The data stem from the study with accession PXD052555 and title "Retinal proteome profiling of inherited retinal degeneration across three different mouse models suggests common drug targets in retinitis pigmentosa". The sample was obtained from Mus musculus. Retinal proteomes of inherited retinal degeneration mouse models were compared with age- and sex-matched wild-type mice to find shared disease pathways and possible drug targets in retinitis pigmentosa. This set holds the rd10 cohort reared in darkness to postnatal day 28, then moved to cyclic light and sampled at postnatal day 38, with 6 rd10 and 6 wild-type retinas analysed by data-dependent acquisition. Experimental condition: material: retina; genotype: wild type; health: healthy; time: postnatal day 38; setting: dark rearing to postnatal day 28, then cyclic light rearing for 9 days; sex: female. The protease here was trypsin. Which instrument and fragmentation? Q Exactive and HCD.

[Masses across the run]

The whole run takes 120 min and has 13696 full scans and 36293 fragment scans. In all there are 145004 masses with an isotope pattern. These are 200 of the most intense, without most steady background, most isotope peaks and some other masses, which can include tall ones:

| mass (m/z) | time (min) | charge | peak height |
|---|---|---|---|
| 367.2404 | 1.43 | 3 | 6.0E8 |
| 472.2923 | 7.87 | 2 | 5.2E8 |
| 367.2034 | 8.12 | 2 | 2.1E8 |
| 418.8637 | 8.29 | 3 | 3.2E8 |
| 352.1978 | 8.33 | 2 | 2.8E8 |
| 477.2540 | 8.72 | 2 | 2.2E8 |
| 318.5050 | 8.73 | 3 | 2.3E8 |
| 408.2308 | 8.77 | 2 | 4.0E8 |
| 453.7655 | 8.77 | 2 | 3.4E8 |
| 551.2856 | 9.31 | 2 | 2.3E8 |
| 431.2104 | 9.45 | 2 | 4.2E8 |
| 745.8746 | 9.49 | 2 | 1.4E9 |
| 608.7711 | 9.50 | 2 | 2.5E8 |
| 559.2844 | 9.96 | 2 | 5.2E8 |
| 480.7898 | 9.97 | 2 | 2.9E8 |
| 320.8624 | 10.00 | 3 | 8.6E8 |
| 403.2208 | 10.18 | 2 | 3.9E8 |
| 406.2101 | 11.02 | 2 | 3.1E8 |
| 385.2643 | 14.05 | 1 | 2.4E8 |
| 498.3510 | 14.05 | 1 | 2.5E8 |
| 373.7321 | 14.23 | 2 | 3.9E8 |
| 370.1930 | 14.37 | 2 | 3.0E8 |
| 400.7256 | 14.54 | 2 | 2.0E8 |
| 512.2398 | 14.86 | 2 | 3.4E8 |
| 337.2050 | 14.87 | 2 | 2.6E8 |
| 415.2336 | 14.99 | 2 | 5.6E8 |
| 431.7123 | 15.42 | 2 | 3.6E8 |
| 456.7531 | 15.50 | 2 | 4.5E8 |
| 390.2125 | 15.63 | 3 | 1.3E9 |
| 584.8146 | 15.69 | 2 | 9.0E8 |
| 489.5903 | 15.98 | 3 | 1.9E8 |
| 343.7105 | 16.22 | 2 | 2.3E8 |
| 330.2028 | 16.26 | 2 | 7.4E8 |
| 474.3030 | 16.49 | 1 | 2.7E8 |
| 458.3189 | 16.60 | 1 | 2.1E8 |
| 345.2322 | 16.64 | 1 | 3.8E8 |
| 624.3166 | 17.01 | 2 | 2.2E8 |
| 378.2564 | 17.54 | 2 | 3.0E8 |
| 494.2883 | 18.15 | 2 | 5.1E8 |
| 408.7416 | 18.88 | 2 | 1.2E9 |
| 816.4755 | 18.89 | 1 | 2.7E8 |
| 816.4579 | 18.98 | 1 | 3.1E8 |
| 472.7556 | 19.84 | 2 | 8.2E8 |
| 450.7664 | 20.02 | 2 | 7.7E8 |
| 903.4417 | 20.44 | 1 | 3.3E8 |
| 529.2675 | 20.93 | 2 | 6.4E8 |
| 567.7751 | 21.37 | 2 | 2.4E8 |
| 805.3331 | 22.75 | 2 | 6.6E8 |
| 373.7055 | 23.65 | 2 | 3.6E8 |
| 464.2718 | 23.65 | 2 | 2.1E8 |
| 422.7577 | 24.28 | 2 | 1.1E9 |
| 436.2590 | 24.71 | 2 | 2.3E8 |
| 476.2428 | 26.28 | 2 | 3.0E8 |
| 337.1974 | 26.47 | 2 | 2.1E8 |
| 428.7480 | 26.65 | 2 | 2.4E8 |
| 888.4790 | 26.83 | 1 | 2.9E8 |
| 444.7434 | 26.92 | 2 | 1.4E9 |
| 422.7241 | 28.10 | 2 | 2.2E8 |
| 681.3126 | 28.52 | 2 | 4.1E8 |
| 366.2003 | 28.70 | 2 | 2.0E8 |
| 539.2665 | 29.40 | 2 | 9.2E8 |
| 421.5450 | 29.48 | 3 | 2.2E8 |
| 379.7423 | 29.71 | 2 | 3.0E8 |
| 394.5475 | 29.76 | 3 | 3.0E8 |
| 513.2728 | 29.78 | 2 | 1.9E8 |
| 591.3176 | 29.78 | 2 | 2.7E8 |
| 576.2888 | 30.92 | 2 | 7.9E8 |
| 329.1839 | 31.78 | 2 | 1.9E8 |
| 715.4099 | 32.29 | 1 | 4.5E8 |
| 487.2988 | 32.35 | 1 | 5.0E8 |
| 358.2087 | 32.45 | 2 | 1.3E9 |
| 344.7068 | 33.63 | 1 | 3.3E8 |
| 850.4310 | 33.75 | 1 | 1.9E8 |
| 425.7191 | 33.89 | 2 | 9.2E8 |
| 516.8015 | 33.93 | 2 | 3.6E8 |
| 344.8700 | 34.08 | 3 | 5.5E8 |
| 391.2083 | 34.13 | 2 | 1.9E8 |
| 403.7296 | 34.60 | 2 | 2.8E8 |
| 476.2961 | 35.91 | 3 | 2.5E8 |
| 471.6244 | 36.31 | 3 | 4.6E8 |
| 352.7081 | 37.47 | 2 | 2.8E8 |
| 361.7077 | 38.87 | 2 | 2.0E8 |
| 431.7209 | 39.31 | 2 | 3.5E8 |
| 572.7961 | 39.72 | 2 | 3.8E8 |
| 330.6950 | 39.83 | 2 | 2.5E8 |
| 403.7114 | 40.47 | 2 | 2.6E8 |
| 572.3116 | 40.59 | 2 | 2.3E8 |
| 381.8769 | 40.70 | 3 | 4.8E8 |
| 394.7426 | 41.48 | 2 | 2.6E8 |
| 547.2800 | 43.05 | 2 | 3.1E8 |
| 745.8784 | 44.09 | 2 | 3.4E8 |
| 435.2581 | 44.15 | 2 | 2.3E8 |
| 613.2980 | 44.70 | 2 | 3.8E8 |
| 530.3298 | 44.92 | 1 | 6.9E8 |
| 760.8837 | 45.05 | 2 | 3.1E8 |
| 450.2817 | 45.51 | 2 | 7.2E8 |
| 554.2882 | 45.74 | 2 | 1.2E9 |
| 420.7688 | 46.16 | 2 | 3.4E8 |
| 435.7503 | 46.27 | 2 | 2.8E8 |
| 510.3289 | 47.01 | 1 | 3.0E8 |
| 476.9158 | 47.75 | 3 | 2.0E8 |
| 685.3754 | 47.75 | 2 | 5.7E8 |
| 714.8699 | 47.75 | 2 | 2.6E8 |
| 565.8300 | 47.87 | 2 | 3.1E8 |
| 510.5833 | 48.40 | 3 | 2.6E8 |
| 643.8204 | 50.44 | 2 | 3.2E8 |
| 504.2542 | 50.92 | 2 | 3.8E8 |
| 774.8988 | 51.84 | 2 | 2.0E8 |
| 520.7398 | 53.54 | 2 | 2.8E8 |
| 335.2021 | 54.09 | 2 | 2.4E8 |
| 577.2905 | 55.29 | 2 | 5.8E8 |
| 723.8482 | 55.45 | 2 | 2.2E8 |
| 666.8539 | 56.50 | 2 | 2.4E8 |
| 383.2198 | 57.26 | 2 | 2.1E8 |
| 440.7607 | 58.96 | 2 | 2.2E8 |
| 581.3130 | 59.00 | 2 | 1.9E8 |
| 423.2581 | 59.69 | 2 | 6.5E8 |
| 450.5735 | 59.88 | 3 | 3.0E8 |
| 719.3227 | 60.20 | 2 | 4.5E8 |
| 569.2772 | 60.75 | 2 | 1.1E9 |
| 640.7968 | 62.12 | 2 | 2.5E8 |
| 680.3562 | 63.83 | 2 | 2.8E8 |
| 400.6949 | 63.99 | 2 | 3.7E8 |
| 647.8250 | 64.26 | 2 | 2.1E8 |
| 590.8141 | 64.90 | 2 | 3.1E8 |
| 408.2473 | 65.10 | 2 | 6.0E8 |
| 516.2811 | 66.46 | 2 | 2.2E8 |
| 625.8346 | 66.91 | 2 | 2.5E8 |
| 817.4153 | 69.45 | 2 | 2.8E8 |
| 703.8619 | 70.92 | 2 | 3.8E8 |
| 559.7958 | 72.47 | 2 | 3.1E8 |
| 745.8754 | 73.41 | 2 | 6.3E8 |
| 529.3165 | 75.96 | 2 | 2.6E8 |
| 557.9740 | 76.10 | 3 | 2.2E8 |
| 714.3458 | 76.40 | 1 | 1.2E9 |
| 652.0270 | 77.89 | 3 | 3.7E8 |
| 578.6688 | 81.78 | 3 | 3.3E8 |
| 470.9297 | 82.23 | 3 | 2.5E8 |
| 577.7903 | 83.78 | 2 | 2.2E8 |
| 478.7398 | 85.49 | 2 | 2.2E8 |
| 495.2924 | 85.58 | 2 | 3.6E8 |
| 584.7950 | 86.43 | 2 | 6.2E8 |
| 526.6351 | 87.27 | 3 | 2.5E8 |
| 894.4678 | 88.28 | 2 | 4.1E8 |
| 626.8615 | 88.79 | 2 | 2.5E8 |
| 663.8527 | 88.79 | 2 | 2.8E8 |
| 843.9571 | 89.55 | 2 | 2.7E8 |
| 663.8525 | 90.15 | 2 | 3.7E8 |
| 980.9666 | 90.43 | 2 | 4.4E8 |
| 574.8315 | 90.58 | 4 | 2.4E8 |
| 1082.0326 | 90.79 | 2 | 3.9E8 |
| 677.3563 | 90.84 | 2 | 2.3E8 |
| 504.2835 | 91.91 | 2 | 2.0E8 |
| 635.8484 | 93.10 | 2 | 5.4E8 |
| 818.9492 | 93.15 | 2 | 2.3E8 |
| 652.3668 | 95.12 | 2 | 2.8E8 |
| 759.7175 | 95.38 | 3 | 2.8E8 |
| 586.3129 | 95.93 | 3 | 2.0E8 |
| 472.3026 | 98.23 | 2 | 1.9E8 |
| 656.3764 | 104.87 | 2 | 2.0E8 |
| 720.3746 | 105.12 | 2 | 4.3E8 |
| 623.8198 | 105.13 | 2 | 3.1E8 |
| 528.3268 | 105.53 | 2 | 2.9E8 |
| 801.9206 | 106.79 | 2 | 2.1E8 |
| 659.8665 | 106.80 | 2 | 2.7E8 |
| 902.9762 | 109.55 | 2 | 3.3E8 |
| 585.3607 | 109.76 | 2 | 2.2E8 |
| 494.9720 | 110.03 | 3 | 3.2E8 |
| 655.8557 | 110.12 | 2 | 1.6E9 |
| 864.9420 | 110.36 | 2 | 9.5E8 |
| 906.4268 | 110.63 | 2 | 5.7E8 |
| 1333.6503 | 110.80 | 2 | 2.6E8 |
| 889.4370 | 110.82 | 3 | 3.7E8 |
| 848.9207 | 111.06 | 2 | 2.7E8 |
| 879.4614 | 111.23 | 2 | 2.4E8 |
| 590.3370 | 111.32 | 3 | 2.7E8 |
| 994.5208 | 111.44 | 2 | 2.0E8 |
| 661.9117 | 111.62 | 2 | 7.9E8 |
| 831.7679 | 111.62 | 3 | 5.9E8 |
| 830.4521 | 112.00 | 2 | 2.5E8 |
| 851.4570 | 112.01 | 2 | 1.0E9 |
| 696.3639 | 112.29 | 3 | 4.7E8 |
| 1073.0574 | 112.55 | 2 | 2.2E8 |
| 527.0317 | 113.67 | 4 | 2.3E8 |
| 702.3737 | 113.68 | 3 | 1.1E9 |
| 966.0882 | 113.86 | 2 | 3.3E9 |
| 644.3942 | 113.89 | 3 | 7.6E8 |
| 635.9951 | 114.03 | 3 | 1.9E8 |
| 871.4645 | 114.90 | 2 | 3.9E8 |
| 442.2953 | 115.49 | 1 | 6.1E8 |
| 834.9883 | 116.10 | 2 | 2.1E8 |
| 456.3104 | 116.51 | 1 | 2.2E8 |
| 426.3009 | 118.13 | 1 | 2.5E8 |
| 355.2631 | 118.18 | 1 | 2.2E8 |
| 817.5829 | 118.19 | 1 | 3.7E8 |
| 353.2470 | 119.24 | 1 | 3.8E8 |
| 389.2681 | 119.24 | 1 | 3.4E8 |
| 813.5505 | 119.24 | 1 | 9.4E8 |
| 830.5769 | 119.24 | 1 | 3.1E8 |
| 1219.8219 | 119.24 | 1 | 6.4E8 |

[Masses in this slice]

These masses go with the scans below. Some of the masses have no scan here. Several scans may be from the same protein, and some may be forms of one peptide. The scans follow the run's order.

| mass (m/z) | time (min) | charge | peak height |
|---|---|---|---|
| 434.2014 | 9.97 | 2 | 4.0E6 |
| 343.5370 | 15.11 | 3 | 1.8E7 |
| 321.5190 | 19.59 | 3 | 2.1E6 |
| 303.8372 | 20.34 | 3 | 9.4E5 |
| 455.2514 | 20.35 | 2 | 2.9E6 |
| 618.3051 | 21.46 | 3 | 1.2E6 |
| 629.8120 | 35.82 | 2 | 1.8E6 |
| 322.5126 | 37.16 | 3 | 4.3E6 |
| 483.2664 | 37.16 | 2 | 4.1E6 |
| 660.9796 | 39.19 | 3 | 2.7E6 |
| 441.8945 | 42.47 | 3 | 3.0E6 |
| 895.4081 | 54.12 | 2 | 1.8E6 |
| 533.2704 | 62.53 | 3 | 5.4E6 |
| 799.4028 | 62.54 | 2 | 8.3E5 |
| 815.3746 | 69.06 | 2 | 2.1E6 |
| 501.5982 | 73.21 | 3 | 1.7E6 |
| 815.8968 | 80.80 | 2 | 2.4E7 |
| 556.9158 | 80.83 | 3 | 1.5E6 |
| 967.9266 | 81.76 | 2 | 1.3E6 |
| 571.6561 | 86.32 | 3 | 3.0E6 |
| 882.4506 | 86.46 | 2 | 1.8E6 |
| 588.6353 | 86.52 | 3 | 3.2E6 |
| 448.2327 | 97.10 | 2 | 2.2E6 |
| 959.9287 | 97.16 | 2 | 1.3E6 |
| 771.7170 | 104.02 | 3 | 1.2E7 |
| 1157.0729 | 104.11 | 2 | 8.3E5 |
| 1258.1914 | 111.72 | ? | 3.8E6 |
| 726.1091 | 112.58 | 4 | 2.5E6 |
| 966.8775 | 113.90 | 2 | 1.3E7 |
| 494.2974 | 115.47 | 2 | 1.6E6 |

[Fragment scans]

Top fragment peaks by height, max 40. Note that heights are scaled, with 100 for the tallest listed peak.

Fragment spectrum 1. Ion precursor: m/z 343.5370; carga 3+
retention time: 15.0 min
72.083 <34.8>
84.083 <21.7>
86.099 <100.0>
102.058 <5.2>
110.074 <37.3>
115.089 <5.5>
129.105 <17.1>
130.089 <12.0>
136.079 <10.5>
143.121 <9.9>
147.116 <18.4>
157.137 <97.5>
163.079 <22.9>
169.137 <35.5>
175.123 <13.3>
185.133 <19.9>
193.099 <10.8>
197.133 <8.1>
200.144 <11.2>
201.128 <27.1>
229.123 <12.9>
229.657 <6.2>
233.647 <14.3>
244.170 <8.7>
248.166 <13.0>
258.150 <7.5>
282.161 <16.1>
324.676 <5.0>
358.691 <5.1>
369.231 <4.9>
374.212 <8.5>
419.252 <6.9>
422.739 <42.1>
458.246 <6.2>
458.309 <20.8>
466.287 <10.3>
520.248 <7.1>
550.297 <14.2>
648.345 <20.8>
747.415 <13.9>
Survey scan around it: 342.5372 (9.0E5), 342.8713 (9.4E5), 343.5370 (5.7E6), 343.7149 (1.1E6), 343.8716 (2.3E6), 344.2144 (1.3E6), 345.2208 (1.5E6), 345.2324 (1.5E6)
First choice: NRAVQTALR [about even, 40%]; or VTKHKGTEK selected as M+1 [less likely, 5%]; or something else [about even, 55%]
Another sequence also explains some of the peaks.
Fragment ions, taking the likeliest candidate:
136.079 → b2++
72.083 → immonium V
86.099 → immonium L/I

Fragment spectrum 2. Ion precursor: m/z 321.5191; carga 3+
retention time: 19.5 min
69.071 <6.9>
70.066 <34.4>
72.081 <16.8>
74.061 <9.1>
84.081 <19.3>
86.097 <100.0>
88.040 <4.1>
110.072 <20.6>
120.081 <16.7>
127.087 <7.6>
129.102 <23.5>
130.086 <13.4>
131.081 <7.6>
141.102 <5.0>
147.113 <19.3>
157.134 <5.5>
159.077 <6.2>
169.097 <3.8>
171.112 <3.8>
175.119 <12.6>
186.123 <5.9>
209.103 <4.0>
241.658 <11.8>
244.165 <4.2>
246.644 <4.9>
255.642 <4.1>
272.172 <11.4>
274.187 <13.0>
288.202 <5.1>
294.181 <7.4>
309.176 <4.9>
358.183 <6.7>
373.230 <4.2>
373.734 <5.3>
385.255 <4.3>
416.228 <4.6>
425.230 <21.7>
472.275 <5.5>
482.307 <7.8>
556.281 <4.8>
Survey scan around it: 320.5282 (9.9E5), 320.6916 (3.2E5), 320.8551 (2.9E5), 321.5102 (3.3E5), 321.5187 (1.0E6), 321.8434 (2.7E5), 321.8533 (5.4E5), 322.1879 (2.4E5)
First choice: ISRNPTFK [almost certain, 99%]
Fragment ions:
147.113 → y1
74.061 → y1++
294.181 → y2
246.644 → y4++
425.230 → y7++
129.102 → y1-H2O
130.086 → y1-NH3
416.228 → y7-H2O++
358.183 → SRN internal
70.066 → immonium P
84.081 → immonium K-NH3
86.097 → immonium L/I
120.081 → immonium F

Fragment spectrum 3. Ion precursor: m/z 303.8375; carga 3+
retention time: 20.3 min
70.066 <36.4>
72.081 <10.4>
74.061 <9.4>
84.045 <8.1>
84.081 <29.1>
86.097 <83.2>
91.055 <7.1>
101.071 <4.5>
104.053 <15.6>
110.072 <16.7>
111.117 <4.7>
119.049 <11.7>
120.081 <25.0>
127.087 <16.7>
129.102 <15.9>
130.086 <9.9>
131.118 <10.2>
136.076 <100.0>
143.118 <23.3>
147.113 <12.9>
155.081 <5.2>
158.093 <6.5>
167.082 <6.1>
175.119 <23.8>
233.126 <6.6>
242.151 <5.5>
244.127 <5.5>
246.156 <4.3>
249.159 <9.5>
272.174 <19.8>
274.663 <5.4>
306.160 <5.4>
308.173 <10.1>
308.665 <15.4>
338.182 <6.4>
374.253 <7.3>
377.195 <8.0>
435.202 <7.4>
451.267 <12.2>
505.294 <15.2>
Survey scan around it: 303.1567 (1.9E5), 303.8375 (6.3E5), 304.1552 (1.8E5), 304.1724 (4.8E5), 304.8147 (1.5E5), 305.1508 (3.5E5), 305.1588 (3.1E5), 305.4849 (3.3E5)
First choice: YLQMARK [highly likely, 85%]; or something else [less likely, 15%]
Fragment ions:
147.113 → y1
74.061 → y1++
374.253 → y3
505.294 → y4
129.102 → y1-H2O
130.086 → y1-NH3
308.665 → y5-NH3++
249.159 → a2
242.151 → LQ internal
84.045 → immonium Q-NH3
84.081 → immonium K-NH3
86.097 → immonium L/I
101.071 → immonium Q
104.053 → immonium M
136.076 → immonium Y

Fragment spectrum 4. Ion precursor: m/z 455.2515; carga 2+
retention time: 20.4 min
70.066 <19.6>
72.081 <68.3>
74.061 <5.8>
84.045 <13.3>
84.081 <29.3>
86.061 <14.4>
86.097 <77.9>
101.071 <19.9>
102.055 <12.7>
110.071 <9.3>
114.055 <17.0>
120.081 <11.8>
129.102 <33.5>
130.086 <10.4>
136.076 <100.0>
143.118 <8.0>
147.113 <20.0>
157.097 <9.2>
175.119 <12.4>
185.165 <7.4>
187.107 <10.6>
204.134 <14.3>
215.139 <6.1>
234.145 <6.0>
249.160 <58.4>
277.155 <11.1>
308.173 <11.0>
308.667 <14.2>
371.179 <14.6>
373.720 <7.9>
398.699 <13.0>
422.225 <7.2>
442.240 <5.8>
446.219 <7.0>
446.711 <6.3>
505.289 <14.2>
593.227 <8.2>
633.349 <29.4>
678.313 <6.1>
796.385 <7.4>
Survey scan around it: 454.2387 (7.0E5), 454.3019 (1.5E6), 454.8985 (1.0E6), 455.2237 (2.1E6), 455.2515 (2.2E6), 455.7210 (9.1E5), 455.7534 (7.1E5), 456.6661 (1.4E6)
First choice: YLQMARK [almost certain, 99%]
Fragment ions:
147.113 → y1
505.289 → y4
633.349 → y5
373.720 → y6++
277.155 → b2
129.102 → y1-H2O
130.086 → y1-NH3
308.667 → y5-NH3++
249.160 → a2
84.045 → immonium Q-NH3
84.081 → immonium K-NH3
86.097 → immonium L/I
101.071 → immonium Q
136.076 → immonium Y

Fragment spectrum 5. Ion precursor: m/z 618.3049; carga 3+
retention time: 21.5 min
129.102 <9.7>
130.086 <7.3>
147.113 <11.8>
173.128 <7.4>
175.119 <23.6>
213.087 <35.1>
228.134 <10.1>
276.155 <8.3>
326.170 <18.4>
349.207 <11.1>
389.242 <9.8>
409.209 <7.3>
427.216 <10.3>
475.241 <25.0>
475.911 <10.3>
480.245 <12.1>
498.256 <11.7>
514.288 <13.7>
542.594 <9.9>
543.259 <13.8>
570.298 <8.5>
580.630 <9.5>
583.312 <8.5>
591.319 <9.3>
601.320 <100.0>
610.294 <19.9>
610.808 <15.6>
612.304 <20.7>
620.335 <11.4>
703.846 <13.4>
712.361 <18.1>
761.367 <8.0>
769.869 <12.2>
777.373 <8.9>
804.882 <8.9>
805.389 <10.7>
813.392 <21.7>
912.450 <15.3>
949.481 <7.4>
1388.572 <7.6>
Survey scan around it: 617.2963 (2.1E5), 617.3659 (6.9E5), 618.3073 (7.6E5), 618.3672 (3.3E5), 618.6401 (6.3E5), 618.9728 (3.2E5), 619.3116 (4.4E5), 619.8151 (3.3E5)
First choice: GGLSDGEGPPGGRGEAQRR [about even, 60%]; or something else [about even, 40%]
Fragment ions:
175.119 → y1
712.361 → y14++
769.869 → y15++
813.392 → y16++
542.594 → y16+++
228.134 → b3
703.846 → y14-NH3++
761.367 → y15-NH3++
804.882 → y16-NH3++
612.304 → p-H2O+++
805.389 → y16-NH3++ 13C

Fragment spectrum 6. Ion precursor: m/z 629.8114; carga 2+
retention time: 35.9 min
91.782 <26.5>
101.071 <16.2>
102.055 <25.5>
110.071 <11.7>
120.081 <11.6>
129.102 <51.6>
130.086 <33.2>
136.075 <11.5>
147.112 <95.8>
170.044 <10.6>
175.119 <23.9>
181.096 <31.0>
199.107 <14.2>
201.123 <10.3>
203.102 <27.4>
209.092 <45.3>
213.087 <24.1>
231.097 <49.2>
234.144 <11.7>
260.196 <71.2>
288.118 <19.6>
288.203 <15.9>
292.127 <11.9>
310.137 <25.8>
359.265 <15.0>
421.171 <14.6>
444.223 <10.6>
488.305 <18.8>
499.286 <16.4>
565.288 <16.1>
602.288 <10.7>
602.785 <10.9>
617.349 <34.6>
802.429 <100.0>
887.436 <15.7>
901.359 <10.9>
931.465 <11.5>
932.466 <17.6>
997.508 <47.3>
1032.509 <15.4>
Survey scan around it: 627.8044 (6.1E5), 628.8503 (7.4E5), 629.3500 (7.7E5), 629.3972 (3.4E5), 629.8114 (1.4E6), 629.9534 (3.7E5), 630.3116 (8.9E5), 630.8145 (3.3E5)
First choice: EPTEGQEEVLK [almost certain, 99%]
Fragment ions:
147.112 → y1
260.196 → y2
359.265 → y3
488.305 → y4
617.349 → y5
802.429 → y7
931.465 → y8
1032.509 → y9
565.288 → y10++
129.102 → y1-H2O
130.086 → y1-NH3
209.092 → b2-H2O
310.137 → b3-H2O
102.055 → a1
199.107 → a2
203.102 → TE-CO internal
213.087 → TE-H2O internal
231.097 → TE internal
288.118 → TEG internal
101.071 → immonium Q

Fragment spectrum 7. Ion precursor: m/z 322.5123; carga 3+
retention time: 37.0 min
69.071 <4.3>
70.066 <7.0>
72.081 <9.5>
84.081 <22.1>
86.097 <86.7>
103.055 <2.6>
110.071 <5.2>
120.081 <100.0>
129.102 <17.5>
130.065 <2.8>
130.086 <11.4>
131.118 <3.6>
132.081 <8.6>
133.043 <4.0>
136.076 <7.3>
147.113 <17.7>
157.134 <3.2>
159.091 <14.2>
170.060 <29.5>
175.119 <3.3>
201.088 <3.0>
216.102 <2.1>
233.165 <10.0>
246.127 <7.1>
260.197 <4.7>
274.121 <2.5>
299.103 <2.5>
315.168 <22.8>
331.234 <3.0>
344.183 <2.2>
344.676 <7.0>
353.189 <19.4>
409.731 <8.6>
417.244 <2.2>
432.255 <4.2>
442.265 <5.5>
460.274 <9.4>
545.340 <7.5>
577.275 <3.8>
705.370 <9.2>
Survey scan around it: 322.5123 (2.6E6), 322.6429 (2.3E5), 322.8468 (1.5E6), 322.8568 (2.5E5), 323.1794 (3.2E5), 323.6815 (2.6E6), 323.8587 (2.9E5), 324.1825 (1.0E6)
First choice: FIC[+57.0215]IREK [almost certain, 99%]
Fragment ions:
147.113 → y1
432.255 → y3
545.340 → y4
705.370 → y5
353.189 → y5++
409.731 → y6++
129.102 → y1-H2O
130.086 → y1-NH3
344.183 → y5-H2O++
344.676 → y5-NH3++
233.165 → a2
246.127 → IC[+57.0215]-CO internal
274.121 → IC[+57.0215] internal
84.081 → immonium K-NH3
86.097 → immonium L/I
120.081 → immonium F
133.043 → immonium C(cam)

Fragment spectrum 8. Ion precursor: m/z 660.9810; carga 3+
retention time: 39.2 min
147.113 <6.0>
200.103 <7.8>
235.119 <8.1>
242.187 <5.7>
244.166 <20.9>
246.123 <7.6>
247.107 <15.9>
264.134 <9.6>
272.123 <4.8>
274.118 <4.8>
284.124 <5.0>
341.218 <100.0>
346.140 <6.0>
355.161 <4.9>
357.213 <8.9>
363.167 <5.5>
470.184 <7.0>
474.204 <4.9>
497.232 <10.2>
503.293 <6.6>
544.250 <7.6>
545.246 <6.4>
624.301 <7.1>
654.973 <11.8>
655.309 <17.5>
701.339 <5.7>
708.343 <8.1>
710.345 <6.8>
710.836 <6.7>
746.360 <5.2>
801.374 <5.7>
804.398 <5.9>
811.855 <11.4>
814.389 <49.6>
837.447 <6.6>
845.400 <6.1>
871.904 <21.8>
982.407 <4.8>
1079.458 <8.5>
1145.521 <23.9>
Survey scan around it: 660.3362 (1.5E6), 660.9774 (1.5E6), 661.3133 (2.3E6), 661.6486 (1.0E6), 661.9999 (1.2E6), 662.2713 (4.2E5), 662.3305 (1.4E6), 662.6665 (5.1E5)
First choice: QYAQAPHTC[+57.0215]SPGQVDPPK [highly likely, 90%]
Fragment ions:
147.113 → y1
244.166 → y2
341.218 → y3
837.447 → y8
845.400 → y16++
363.167 → b3
701.339 → y13-H2O++
801.374 → y15-NH3++
274.118 → b2-H2O
346.140 → b3-NH3
544.250 → b5-H2O
811.855 → b15-H2O++
264.134 → a2
654.973 → p-H2O+++
655.309 → p-NH3+++
200.103 → AQ internal
235.119 → PH internal
497.232 → PGQVD internal

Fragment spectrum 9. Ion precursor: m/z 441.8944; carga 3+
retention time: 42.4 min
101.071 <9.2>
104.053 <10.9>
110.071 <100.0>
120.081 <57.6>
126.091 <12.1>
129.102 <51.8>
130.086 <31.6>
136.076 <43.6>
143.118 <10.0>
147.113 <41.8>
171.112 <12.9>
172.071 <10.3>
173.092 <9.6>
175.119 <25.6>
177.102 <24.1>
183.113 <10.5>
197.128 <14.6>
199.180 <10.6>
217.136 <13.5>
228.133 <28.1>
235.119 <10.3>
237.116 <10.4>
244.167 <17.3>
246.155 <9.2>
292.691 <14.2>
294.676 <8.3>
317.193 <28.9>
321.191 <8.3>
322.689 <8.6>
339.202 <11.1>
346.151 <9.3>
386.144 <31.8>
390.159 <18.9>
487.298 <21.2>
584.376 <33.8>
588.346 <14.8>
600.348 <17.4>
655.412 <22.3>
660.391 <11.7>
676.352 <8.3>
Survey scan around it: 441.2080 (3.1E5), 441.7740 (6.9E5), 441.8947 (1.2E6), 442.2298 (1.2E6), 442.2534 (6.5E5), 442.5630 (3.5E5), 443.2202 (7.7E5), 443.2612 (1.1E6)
First choice: HPEHYDLATLK [highly likely, 90%]
Fragment ions:
147.113 → y1
660.391 → y6
235.119 → b2
390.159 → b6++
129.102 → y1-H2O
130.086 → y1-NH3
346.151 → b3-H2O
110.071 → immonium H
136.076 → immonium Y

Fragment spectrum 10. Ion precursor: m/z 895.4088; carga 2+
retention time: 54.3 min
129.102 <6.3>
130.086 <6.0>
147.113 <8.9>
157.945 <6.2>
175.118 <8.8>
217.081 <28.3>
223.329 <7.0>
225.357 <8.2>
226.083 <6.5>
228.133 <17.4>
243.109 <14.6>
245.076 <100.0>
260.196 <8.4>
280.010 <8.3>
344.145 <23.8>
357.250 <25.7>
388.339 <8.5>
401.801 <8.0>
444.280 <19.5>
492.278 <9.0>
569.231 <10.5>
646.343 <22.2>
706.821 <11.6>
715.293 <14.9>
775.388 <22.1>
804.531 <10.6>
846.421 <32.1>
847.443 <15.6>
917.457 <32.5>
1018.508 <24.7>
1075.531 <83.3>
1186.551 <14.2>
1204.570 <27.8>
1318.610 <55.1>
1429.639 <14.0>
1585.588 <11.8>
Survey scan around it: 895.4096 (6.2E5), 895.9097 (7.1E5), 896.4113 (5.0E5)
First choice: DEVQNEGTAAESDSPLK [almost certain, 99%]
Fragment ions:
147.113 → y1
260.196 → y2
357.250 → y3
444.280 → y4
646.343 → y6
775.388 → y7
846.421 → y8
917.457 → y9
1018.508 → y10
1075.531 → y11
1204.570 → y12
1318.610 → y13
245.076 → b2
344.145 → b3
715.293 → b6
129.102 → y1-H2O
130.086 → y1-NH3
1186.551 → y12-H2O
1429.639 → y14-NH3
217.081 → a2
228.133 → VQ internal
243.109 → QN internal

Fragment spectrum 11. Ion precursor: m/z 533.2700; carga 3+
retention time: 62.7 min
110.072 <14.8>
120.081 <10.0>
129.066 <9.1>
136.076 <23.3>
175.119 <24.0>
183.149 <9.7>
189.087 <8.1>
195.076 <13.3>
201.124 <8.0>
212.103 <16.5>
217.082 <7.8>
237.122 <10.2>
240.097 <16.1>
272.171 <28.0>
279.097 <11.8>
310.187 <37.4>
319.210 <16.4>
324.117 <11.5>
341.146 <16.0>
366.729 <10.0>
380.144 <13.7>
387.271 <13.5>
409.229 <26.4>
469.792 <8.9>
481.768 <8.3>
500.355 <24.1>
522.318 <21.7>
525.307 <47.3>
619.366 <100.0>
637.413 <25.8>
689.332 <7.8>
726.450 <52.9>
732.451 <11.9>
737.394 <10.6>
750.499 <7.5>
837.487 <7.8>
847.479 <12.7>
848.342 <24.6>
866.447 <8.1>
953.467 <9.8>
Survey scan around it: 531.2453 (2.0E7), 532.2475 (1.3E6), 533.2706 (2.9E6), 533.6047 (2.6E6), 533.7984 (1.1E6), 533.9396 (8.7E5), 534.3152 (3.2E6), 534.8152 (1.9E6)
First choice: QQTETYDLPLHPR [almost certain, 99%]
Fragment ions:
175.119 → y1
272.171 → y2
409.229 → y3
522.318 → y4
619.366 → y5
310.187 → y5++
732.451 → y6
366.729 → y6++
847.479 → y7
240.097 → b2-NH3
341.146 → b3-NH3
848.342 → b7-H2O
279.097 → YD internal
380.144 → TYD internal
110.072 → immonium H
136.076 → immonium Y

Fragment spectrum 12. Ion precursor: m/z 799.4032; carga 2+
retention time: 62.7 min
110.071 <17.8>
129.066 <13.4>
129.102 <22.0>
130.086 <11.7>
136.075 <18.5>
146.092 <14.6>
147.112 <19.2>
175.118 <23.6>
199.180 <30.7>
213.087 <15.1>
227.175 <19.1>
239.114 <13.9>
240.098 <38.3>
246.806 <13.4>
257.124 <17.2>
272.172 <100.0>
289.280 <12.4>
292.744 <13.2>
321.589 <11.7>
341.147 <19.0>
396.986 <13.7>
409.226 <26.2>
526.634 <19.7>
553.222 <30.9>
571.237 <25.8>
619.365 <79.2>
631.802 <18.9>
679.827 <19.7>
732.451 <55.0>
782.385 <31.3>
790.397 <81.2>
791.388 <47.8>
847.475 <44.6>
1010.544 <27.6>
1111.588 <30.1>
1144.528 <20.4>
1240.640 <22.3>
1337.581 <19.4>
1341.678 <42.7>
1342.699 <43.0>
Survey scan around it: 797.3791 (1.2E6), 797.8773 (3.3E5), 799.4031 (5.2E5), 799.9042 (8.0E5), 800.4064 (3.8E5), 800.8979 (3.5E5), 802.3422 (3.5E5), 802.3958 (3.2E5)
Same neutral mass as scan 11, at another charge and at about the same time. The peaks in common include that scan's y1, y2, y3, y5, y6 and y7.
First choice: QQTETYDLPLHPR [almost certain, 99%]
Fragment ions:
175.118 → y1
272.172 → y2
409.226 → y3
619.365 → y5
732.451 → y6
847.475 → y7
1010.544 → y8
1111.588 → y9
1240.640 → y10
1341.678 → y11
257.124 → b2
239.114 → b2-H2O
240.098 → b2-NH3
341.147 → b3-NH3
571.237 → b5-NH3
790.397 → p-H2O++
110.071 → immonium H
136.075 → immonium Y

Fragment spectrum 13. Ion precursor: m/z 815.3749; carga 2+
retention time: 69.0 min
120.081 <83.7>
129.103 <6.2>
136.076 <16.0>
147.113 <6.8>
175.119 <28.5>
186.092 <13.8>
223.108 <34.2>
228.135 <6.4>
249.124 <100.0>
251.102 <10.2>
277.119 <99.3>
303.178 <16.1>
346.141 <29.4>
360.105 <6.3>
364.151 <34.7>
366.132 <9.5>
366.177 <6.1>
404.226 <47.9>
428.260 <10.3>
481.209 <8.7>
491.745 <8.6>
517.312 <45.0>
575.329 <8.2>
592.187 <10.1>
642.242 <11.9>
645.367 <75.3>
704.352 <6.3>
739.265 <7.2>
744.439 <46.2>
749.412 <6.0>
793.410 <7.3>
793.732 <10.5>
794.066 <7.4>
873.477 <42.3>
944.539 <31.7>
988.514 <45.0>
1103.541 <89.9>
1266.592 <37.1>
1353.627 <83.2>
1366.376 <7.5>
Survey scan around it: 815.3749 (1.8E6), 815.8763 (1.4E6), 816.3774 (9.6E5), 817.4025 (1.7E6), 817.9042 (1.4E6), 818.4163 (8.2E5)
First choice: FESYDDEVQLTQR [almost certain, 99%]
Fragment ions:
175.119 → y1
303.178 → y2
404.226 → y3
517.312 → y4
645.367 → y5
744.439 → y6
873.477 → y7
988.514 → y8
1103.541 → y9
1266.592 → y10
1353.627 → y11
277.119 → b2
364.151 → b3
642.242 → b5
346.141 → b3-H2O
739.265 → b6-H2O
249.124 → a2
223.108 → SY-CO internal
228.135 → VQ internal
251.102 → SY internal
360.105 → DDE internal
366.132 → SYD internal
120.081 → immonium F
136.076 → immonium Y

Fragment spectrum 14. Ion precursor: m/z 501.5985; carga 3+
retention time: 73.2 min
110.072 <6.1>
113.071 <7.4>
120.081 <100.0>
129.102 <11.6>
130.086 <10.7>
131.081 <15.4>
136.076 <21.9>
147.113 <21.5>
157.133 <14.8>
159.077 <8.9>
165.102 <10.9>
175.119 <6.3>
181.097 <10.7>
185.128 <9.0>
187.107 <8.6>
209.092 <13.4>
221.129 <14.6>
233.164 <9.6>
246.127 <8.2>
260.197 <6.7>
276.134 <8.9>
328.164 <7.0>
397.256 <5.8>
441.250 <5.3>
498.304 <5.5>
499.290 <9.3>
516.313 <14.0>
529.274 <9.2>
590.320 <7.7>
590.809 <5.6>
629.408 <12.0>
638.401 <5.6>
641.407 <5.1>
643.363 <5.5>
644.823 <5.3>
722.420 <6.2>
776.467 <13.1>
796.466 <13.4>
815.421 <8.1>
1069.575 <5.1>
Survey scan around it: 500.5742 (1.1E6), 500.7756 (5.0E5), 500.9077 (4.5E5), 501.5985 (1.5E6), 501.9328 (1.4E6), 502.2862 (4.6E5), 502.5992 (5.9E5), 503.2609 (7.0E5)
First choice: GTFQC[+57.0215]LGTIQHLK [almost certain, 99%]
Fragment ions:
147.113 → y1
260.197 → y2
397.256 → y3
638.401 → y5
796.466 → y7
1069.575 → y9
159.077 → b2
129.102 → y1-H2O
130.086 → y1-NH3
722.420 → y6-NH3
590.320 → y10-H2O++
590.809 → y10-NH3++
131.081 → a2
276.134 → FQ internal
110.072 → immonium H
120.081 → immonium F

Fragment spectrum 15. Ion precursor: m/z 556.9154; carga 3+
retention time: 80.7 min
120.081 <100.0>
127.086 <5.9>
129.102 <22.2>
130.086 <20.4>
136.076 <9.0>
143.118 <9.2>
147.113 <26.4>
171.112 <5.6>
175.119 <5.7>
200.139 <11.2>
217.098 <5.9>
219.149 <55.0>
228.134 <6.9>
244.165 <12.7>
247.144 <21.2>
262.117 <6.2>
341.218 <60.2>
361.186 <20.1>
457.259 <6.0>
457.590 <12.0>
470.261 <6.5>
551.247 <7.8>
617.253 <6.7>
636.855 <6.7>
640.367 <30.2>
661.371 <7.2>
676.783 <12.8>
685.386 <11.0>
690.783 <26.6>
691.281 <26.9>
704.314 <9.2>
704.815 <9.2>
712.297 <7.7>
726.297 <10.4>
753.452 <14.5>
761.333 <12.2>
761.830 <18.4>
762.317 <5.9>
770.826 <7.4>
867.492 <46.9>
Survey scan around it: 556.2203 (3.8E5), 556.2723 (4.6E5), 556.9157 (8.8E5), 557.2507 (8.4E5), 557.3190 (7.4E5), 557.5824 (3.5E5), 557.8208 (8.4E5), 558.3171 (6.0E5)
First choice: FNALFAQGNYSEAAK with a calcium ion in place of two protons (+37.947 Da); the site is not settled [less likely, 35%]; or something else [more likely than not, 65%]
Fragment ions:
147.113 → y1
704.314 → y13++
761.333 → y14++
262.117 → b2
129.102 → y1-H2O
130.086 → y1-NH3
200.139 → y2-H2O
551.247 → p-NH3+++
120.081 → immonium F
136.076 → immonium Y
704.815 → y13++ 13C
761.830 → y14++ 13C

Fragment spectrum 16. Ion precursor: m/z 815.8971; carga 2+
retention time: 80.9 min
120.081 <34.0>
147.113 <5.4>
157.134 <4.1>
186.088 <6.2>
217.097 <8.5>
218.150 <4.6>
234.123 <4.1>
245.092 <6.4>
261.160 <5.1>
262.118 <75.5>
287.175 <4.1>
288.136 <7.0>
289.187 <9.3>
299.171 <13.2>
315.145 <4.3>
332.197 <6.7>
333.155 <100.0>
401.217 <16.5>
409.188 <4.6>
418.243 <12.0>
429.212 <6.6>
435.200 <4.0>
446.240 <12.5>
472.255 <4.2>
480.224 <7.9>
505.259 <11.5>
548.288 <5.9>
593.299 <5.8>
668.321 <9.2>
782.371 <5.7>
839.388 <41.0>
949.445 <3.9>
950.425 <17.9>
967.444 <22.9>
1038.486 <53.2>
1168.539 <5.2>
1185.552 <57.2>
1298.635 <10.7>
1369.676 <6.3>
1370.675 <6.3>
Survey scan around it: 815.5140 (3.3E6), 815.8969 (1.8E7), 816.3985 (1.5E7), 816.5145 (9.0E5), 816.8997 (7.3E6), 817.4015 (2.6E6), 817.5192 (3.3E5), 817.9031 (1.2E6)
First choice: FNALFAQGNYSEAAK [almost certain, 99%]
Fragment ions:
147.113 → y1
218.150 → y2
289.187 → y3
505.259 → y5
668.321 → y6
782.371 → y7
839.388 → y8
967.444 → y9
1038.486 → y10
1185.552 → y11
1298.635 → y12
1369.676 → y13
262.118 → b2
333.155 → b3
446.240 → b4
949.445 → y9-H2O
950.425 → y9-NH3
245.092 → b2-NH3
315.145 → b3-H2O
429.212 → b4-NH3
234.123 → a2
418.243 → a4
186.088 → NA internal
261.160 → LF internal
299.171 → NAL internal
332.197 → ALF internal
120.081 → immonium F
1370.675 → y13 13C

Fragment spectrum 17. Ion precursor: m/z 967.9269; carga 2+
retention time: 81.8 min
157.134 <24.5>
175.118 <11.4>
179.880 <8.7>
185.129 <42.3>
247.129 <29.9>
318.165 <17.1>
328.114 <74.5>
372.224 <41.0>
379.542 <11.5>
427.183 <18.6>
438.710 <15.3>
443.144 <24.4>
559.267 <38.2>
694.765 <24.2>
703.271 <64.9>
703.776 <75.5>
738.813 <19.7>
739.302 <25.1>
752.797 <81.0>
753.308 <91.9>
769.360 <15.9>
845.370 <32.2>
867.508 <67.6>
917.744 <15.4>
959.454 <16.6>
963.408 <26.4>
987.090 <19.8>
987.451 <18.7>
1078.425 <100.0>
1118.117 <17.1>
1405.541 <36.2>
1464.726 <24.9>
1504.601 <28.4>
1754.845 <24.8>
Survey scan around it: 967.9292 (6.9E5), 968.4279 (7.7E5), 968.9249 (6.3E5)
First choice: C[+57.0215]RLEQM[+15.9949]EDPDDVIALD [highly likely, 90%]
Fragment ions:
247.129 → y2
318.165 → y3
559.267 → b4
963.408 → b7
1078.425 → b8
1405.541 → b11
703.271 → b11++
1504.601 → b12
752.797 → b12++
694.765 → b11-NH3++
328.114 → DPD internal
427.183 → PDDV internal
703.776 → b11++ 13C

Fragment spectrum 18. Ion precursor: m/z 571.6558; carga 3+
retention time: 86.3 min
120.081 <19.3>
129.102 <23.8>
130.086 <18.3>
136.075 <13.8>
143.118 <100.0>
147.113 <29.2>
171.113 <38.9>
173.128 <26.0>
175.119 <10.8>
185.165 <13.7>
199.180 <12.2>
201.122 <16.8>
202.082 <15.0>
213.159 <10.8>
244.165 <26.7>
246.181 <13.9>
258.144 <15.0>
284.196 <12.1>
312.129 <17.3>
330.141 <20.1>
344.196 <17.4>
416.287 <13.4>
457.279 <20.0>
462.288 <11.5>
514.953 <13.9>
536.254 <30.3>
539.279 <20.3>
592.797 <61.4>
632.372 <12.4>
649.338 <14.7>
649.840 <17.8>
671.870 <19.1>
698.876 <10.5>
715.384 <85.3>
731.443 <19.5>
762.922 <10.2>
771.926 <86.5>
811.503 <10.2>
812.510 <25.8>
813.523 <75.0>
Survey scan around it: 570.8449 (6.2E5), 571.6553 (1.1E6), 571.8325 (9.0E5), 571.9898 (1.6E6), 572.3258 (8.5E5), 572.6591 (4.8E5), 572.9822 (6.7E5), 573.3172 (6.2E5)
First choice: GLLSIRYPMEHGIVK [highly likely, 90%]
Fragment ions:
147.113 → y1
246.181 → y2
416.287 → y4
671.870 → y11++
715.384 → y12++
771.926 → y13++
514.953 → y13+++
171.113 → b2
284.196 → b3
649.338 → b11++
129.102 → y1-H2O
130.086 → y1-NH3
762.922 → y13-H2O++
143.118 → a2
173.128 → LS-CO internal
185.165 → IV-CO internal
201.122 → LS internal
213.159 → IV internal
136.075 → immonium Y
649.840 → b11++ 13C

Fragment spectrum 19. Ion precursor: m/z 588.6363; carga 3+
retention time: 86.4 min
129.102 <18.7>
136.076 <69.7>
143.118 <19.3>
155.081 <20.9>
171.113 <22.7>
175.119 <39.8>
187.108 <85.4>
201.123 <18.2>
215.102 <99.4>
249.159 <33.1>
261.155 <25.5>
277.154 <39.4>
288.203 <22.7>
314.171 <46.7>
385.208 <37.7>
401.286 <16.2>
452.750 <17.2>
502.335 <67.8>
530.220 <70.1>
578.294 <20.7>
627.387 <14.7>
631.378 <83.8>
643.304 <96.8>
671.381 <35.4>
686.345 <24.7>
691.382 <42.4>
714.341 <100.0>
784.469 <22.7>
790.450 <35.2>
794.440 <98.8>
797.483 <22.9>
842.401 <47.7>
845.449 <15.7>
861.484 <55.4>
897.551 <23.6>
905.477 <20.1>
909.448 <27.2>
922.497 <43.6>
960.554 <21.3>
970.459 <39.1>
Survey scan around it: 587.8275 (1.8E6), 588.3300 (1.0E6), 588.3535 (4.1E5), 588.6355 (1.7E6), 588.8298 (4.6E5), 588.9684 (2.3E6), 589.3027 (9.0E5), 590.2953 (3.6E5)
First choice: DREELAQQYETILR [almost certain, 99%]
Fragment ions:
175.119 → y1
288.203 → y2
401.286 → y3
502.335 → y4
631.378 → y5
794.440 → y6
922.497 → y7
530.220 → b4
643.304 → b5
714.341 → b6
842.401 → b7
970.459 → b8
905.477 → y7-NH3
452.750 → y7-H2O++
686.345 → a6
136.076 → immonium Y
Likely also present: DVVAVIM[+15.9949]AVNK/2 at m/z 587.83, with b2 215.102, y2 261.155, b3 314.171, b4 385.208, y5 578.294, y6 691.382, y7 790.450, y8 861.484, y9 960.554

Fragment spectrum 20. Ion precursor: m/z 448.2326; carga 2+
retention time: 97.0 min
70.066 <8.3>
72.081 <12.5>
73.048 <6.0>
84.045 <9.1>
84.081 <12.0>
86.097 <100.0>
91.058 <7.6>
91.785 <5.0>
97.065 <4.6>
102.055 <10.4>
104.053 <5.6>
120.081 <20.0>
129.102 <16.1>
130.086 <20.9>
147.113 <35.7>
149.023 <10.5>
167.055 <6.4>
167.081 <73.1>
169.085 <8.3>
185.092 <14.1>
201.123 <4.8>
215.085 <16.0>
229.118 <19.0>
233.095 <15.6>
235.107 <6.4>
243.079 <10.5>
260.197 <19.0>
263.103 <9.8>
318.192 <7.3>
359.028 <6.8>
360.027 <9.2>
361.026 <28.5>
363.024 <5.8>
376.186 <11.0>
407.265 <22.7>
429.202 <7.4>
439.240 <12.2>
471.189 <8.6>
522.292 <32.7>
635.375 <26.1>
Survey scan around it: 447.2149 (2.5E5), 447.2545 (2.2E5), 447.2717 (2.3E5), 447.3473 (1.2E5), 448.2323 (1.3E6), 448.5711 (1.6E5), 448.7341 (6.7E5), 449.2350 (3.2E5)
First choice: EMLDFLK [almost certain, 98%]
Fragment ions:
147.113 → y1
260.197 → y2
407.265 → y3
522.292 → y4
635.375 → y5
318.192 → y5++
129.102 → y1-H2O
130.086 → y1-NH3
243.079 → b2-H2O
471.189 → b4-H2O
102.055 → a1
233.095 → a2
201.123 → LD-CO internal
229.118 → LD internal
235.107 → DF-CO internal
263.103 → DF internal
376.186 → LDF internal
84.045 → immonium E-H2O
84.081 → immonium K-NH3
86.097 → immonium L/I
104.053 → immonium M
120.081 → immonium F

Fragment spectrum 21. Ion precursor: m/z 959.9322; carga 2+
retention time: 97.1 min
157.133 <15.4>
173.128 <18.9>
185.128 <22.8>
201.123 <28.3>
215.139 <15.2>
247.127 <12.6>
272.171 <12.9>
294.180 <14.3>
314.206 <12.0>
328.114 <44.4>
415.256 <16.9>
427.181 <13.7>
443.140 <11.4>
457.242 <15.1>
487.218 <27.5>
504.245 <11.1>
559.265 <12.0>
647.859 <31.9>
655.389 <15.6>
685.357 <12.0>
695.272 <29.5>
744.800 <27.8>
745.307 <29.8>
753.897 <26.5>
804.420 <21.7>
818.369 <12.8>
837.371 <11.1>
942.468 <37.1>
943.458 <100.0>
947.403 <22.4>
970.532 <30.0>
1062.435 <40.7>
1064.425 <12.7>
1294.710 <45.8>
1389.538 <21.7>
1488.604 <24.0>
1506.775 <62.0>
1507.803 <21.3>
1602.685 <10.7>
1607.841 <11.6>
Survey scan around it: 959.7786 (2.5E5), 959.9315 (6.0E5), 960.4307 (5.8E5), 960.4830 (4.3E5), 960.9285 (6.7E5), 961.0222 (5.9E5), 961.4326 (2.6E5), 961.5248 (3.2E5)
Relative to scan 17, the neutral mass is about 15.99 Da lighter. The peaks in common include scan 17's b4 and y2. Shifted by that mass, divided by the ion's charge: that scan's b7 to 947.403, b8 to 1062.435, b11 to 1389.538, b11++ to 695.272, b12 to 1488.604.
First choice: C[+57.0215]RLEQMEDPDDVIALD [highly likely, 90%]
Fragment ions:
247.127 → y2
559.265 → b4
818.369 → b6
947.403 → b7
1062.435 → b8
1389.538 → b11
695.272 → b11++
1488.604 → b12
744.800 → b12++
328.114 → DPD internal
427.181 → PDDV internal
443.140 → DPDD internal
745.307 → b12++ 13C

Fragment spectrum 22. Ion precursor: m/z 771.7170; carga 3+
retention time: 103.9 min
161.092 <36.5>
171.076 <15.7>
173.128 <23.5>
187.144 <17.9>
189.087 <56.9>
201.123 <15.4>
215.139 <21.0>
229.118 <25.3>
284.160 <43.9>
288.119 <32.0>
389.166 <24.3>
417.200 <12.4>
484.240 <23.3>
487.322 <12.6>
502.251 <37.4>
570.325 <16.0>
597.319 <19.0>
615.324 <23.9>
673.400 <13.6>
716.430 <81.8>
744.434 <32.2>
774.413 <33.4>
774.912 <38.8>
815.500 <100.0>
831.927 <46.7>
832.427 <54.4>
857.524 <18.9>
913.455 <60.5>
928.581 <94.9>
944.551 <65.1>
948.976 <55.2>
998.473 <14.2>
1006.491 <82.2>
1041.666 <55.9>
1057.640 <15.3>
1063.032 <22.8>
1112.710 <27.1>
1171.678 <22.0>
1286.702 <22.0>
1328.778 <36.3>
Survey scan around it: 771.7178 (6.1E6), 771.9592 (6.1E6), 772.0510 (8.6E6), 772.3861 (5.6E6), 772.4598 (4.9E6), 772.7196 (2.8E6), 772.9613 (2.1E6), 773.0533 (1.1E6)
First choice: TSIDAYDNFDNISLAQRLEK [almost certain, 99%]
Fragment ions:
673.400 → y5
744.434 → y6
857.524 → y7
944.551 → y8
1057.640 → y9
1171.678 → y10
1286.702 → y11
774.413 → y13++
831.927 → y14++
913.455 → y15++
948.976 → y16++
1006.491 → y17++
1063.032 → y18++
189.087 → b2
417.200 → b4
171.076 → b2-H2O
284.160 → b3-H2O
161.092 → a2
173.128 → SI-CO internal
201.123 → SI internal
229.118 → ID internal
774.912 → y13++ 13C
832.427 → y14++ 13C
Likely also present: ITSEALLVTQQLVK/2 at m/z 771.96, with b2 215.139, y4 487.322, b5 502.251, y6 716.430, y7 815.500, y8 928.581, y9 1041.666, y10 1112.710, y12 1328.778

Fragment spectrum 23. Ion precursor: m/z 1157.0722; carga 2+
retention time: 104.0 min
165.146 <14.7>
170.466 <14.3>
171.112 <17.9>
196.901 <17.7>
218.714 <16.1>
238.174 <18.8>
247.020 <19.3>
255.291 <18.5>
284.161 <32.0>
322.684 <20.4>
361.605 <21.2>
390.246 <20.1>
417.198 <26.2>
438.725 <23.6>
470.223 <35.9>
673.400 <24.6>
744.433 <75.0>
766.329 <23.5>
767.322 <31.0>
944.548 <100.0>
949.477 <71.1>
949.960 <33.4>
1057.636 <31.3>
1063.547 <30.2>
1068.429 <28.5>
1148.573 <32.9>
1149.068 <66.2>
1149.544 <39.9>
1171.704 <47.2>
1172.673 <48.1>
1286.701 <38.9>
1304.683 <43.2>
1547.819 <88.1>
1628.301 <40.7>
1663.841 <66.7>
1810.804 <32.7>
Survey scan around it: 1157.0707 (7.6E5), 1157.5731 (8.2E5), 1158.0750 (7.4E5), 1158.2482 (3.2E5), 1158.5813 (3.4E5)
Same neutral mass as scan 22, at another charge and at about the same time. The peaks in common include that scan's b4, y5, y6, y8, y9 and y11.
First choice: TSIDAYDNFDNISLAQRLEK [highly likely, 90%]
Fragment ions:
673.400 → y5
744.433 → y6
944.548 → y8
1057.636 → y9
1286.701 → y11
1547.819 → y13
417.198 → b4
766.329 → b7
284.161 → b3-H2O
470.223 → b5-H2O
1148.573 → p-NH3++
1149.068 → p-NH3++ 13C

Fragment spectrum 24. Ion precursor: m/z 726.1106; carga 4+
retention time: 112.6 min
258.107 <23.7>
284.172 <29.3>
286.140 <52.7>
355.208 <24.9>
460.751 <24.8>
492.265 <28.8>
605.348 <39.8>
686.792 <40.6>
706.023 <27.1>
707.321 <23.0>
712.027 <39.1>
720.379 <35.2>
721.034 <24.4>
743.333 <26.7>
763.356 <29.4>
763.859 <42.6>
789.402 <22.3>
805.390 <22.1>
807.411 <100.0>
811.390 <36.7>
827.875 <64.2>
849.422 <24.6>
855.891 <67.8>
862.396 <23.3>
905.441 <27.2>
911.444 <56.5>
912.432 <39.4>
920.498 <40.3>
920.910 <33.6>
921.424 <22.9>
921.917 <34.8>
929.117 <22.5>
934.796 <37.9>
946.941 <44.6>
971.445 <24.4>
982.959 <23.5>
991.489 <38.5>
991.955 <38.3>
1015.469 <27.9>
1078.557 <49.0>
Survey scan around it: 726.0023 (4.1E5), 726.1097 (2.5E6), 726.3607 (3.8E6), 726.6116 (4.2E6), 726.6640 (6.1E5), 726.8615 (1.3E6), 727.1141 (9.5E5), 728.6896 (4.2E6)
First choice: VADALANAAGHLDDLPGALSALSDLHAHK, carrying a potassium ion in place of a proton (+37.956 Da) at an undetermined site [highly likely, 90%]
Fragment ions:
284.172 → y2
355.208 → y3
492.265 → y4
605.348 → y5
720.379 → y6
807.411 → y7
920.498 → y8
460.751 → y8++
1078.557 → y10
811.390 → y24+++
934.796 → y28+++
286.140 → b3
991.489 → b11
686.792 → b14++
743.333 → b15++
855.891 → b18++
912.432 → b19++
789.402 → y7-H2O
946.941 → b20-H2O++
982.959 → b21-NH3++
258.107 → ADA internal

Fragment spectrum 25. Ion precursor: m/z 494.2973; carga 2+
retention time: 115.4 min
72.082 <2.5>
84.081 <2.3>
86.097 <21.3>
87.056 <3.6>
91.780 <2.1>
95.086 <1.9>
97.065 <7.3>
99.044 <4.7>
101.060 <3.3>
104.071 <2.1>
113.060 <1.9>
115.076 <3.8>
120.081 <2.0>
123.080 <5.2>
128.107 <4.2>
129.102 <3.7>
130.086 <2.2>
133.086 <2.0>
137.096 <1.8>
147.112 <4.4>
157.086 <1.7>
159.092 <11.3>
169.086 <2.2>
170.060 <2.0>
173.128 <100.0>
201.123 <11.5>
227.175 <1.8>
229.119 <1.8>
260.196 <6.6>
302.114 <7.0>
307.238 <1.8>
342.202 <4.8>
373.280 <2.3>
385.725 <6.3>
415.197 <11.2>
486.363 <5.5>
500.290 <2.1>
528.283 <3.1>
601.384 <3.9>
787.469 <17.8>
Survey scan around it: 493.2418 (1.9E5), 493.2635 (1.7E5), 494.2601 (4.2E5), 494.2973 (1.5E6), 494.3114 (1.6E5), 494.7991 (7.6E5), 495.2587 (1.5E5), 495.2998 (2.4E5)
First choice: SIWDLLLK [highly likely, 95%]; or SLWDILLK [less likely, 5%]
Leucine and isoleucine cannot be told apart here.
Fragment ions, taking the likeliest candidate:
147.112 → y1
260.196 → y2
373.280 → y3
486.363 → y4
787.469 → y6
201.123 → b2
129.102 → y1-H2O
130.086 → y1-NH3
385.725 → y6-NH3++
173.128 → a2
227.175 → LL internal
229.119 → DL internal
302.114 → WD internal
342.202 → DLL internal
415.197 → IWD internal
528.283 → IWDL internal
84.081 → immonium K-NH3
86.097 → immonium L/I
159.092 → immonium W

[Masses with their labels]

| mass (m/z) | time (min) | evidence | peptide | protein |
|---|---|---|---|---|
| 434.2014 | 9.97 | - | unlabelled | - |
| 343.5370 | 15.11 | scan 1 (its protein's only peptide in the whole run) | NRAVQTALR (only a guess) | Or10z1, if the peptide is right (rests on one peptide) |
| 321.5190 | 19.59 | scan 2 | ISRNPTFK | Lyar |
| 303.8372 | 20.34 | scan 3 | YLQMARK | Cltc |
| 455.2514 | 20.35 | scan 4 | YLQMARK | Cltc |
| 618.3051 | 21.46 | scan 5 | GGLSDGEGPPGGRGEAQRR (uncertain) | Sv2a, if the peptide is right |
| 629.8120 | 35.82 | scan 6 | EPTEGQEEVLK | Smarcc2 |
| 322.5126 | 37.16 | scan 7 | FIC[+57.0215]IREK | Cltc |
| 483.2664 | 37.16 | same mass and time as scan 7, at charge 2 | FIC[+57.0215]IREK | Cltc |
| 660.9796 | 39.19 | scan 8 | QYAQAPHTC[+57.0215]SPGQVDPPK | Abca4 |
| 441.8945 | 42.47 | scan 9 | HPEHYDLATLK | Gtf2i |
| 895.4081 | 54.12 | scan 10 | DEVQNEGTAAESDSPLK | Ccar2 |
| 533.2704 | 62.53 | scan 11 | QQTETYDLPLHPR | Abca4 |
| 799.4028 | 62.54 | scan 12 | QQTETYDLPLHPR | Abca4 |
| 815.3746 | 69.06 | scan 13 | FESYDDEVQLTQR | Abca4 |
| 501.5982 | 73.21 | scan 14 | GTFQC[+57.0215]LGTIQHLK | Abca4 |
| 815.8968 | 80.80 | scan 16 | FNALFAQGNYSEAAK | Cltc |
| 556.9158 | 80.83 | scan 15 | FNALFAQGNYSEAAK with a calcium ion in place of two protons (+37.947 Da); the site is not settled (only a guess) | Cltc, if the peptide is right |
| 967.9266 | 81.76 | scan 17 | C[+57.0215]RLEQM[+15.9949]EDPDDVIALD | Uba2 |
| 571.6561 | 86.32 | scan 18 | GLLSIRYPMEHGIVK | Actr1a |
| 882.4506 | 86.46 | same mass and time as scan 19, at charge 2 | DREELAQQYETILR | Sv2a |
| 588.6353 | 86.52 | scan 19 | DREELAQQYETILR | Sv2a |
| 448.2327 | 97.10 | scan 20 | EMLDFLK | Abca4 |
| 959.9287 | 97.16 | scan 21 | C[+57.0215]RLEQMEDPDDVIALD | Uba2 |
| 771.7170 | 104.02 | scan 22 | TSIDAYDNFDNISLAQRLEK | Cltc |
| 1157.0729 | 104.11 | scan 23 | TSIDAYDNFDNISLAQRLEK | Cltc |
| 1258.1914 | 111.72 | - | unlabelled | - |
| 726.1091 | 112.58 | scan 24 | VADALANAAGHLDDLPGALSALSDLHAHK with a potassium ion in place of a proton (+37.956 Da); the site is not settled | a variant or close relative of Hba |
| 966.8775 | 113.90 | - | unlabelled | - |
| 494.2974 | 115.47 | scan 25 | SIWDLLLK | Abca4 (or a close relative) |

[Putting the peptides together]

- Scans 3, 4, 7, 16, 22 and 23: 4 peptides of Clathrin heavy chain 1 (Cltc, Q68FD5). These scans cover residues 37-43, 368-382, 1156-1162 and 1482-1501 of its 1675 residues. Scan 15 may belong here too.
- Scans 8, 11, 12, 13, 14, 20 and 25: 6 peptides of Retinal-specific phospholipid-transporting ATPase ABCA4 (Abca4, O35600). These scans cover residues 525-537, 1099-1106, 1312-1329, 1600-1606, 2145-2157 and 2250-2262 of its 2310 residues. 1 of the peptides could also come from a close relative.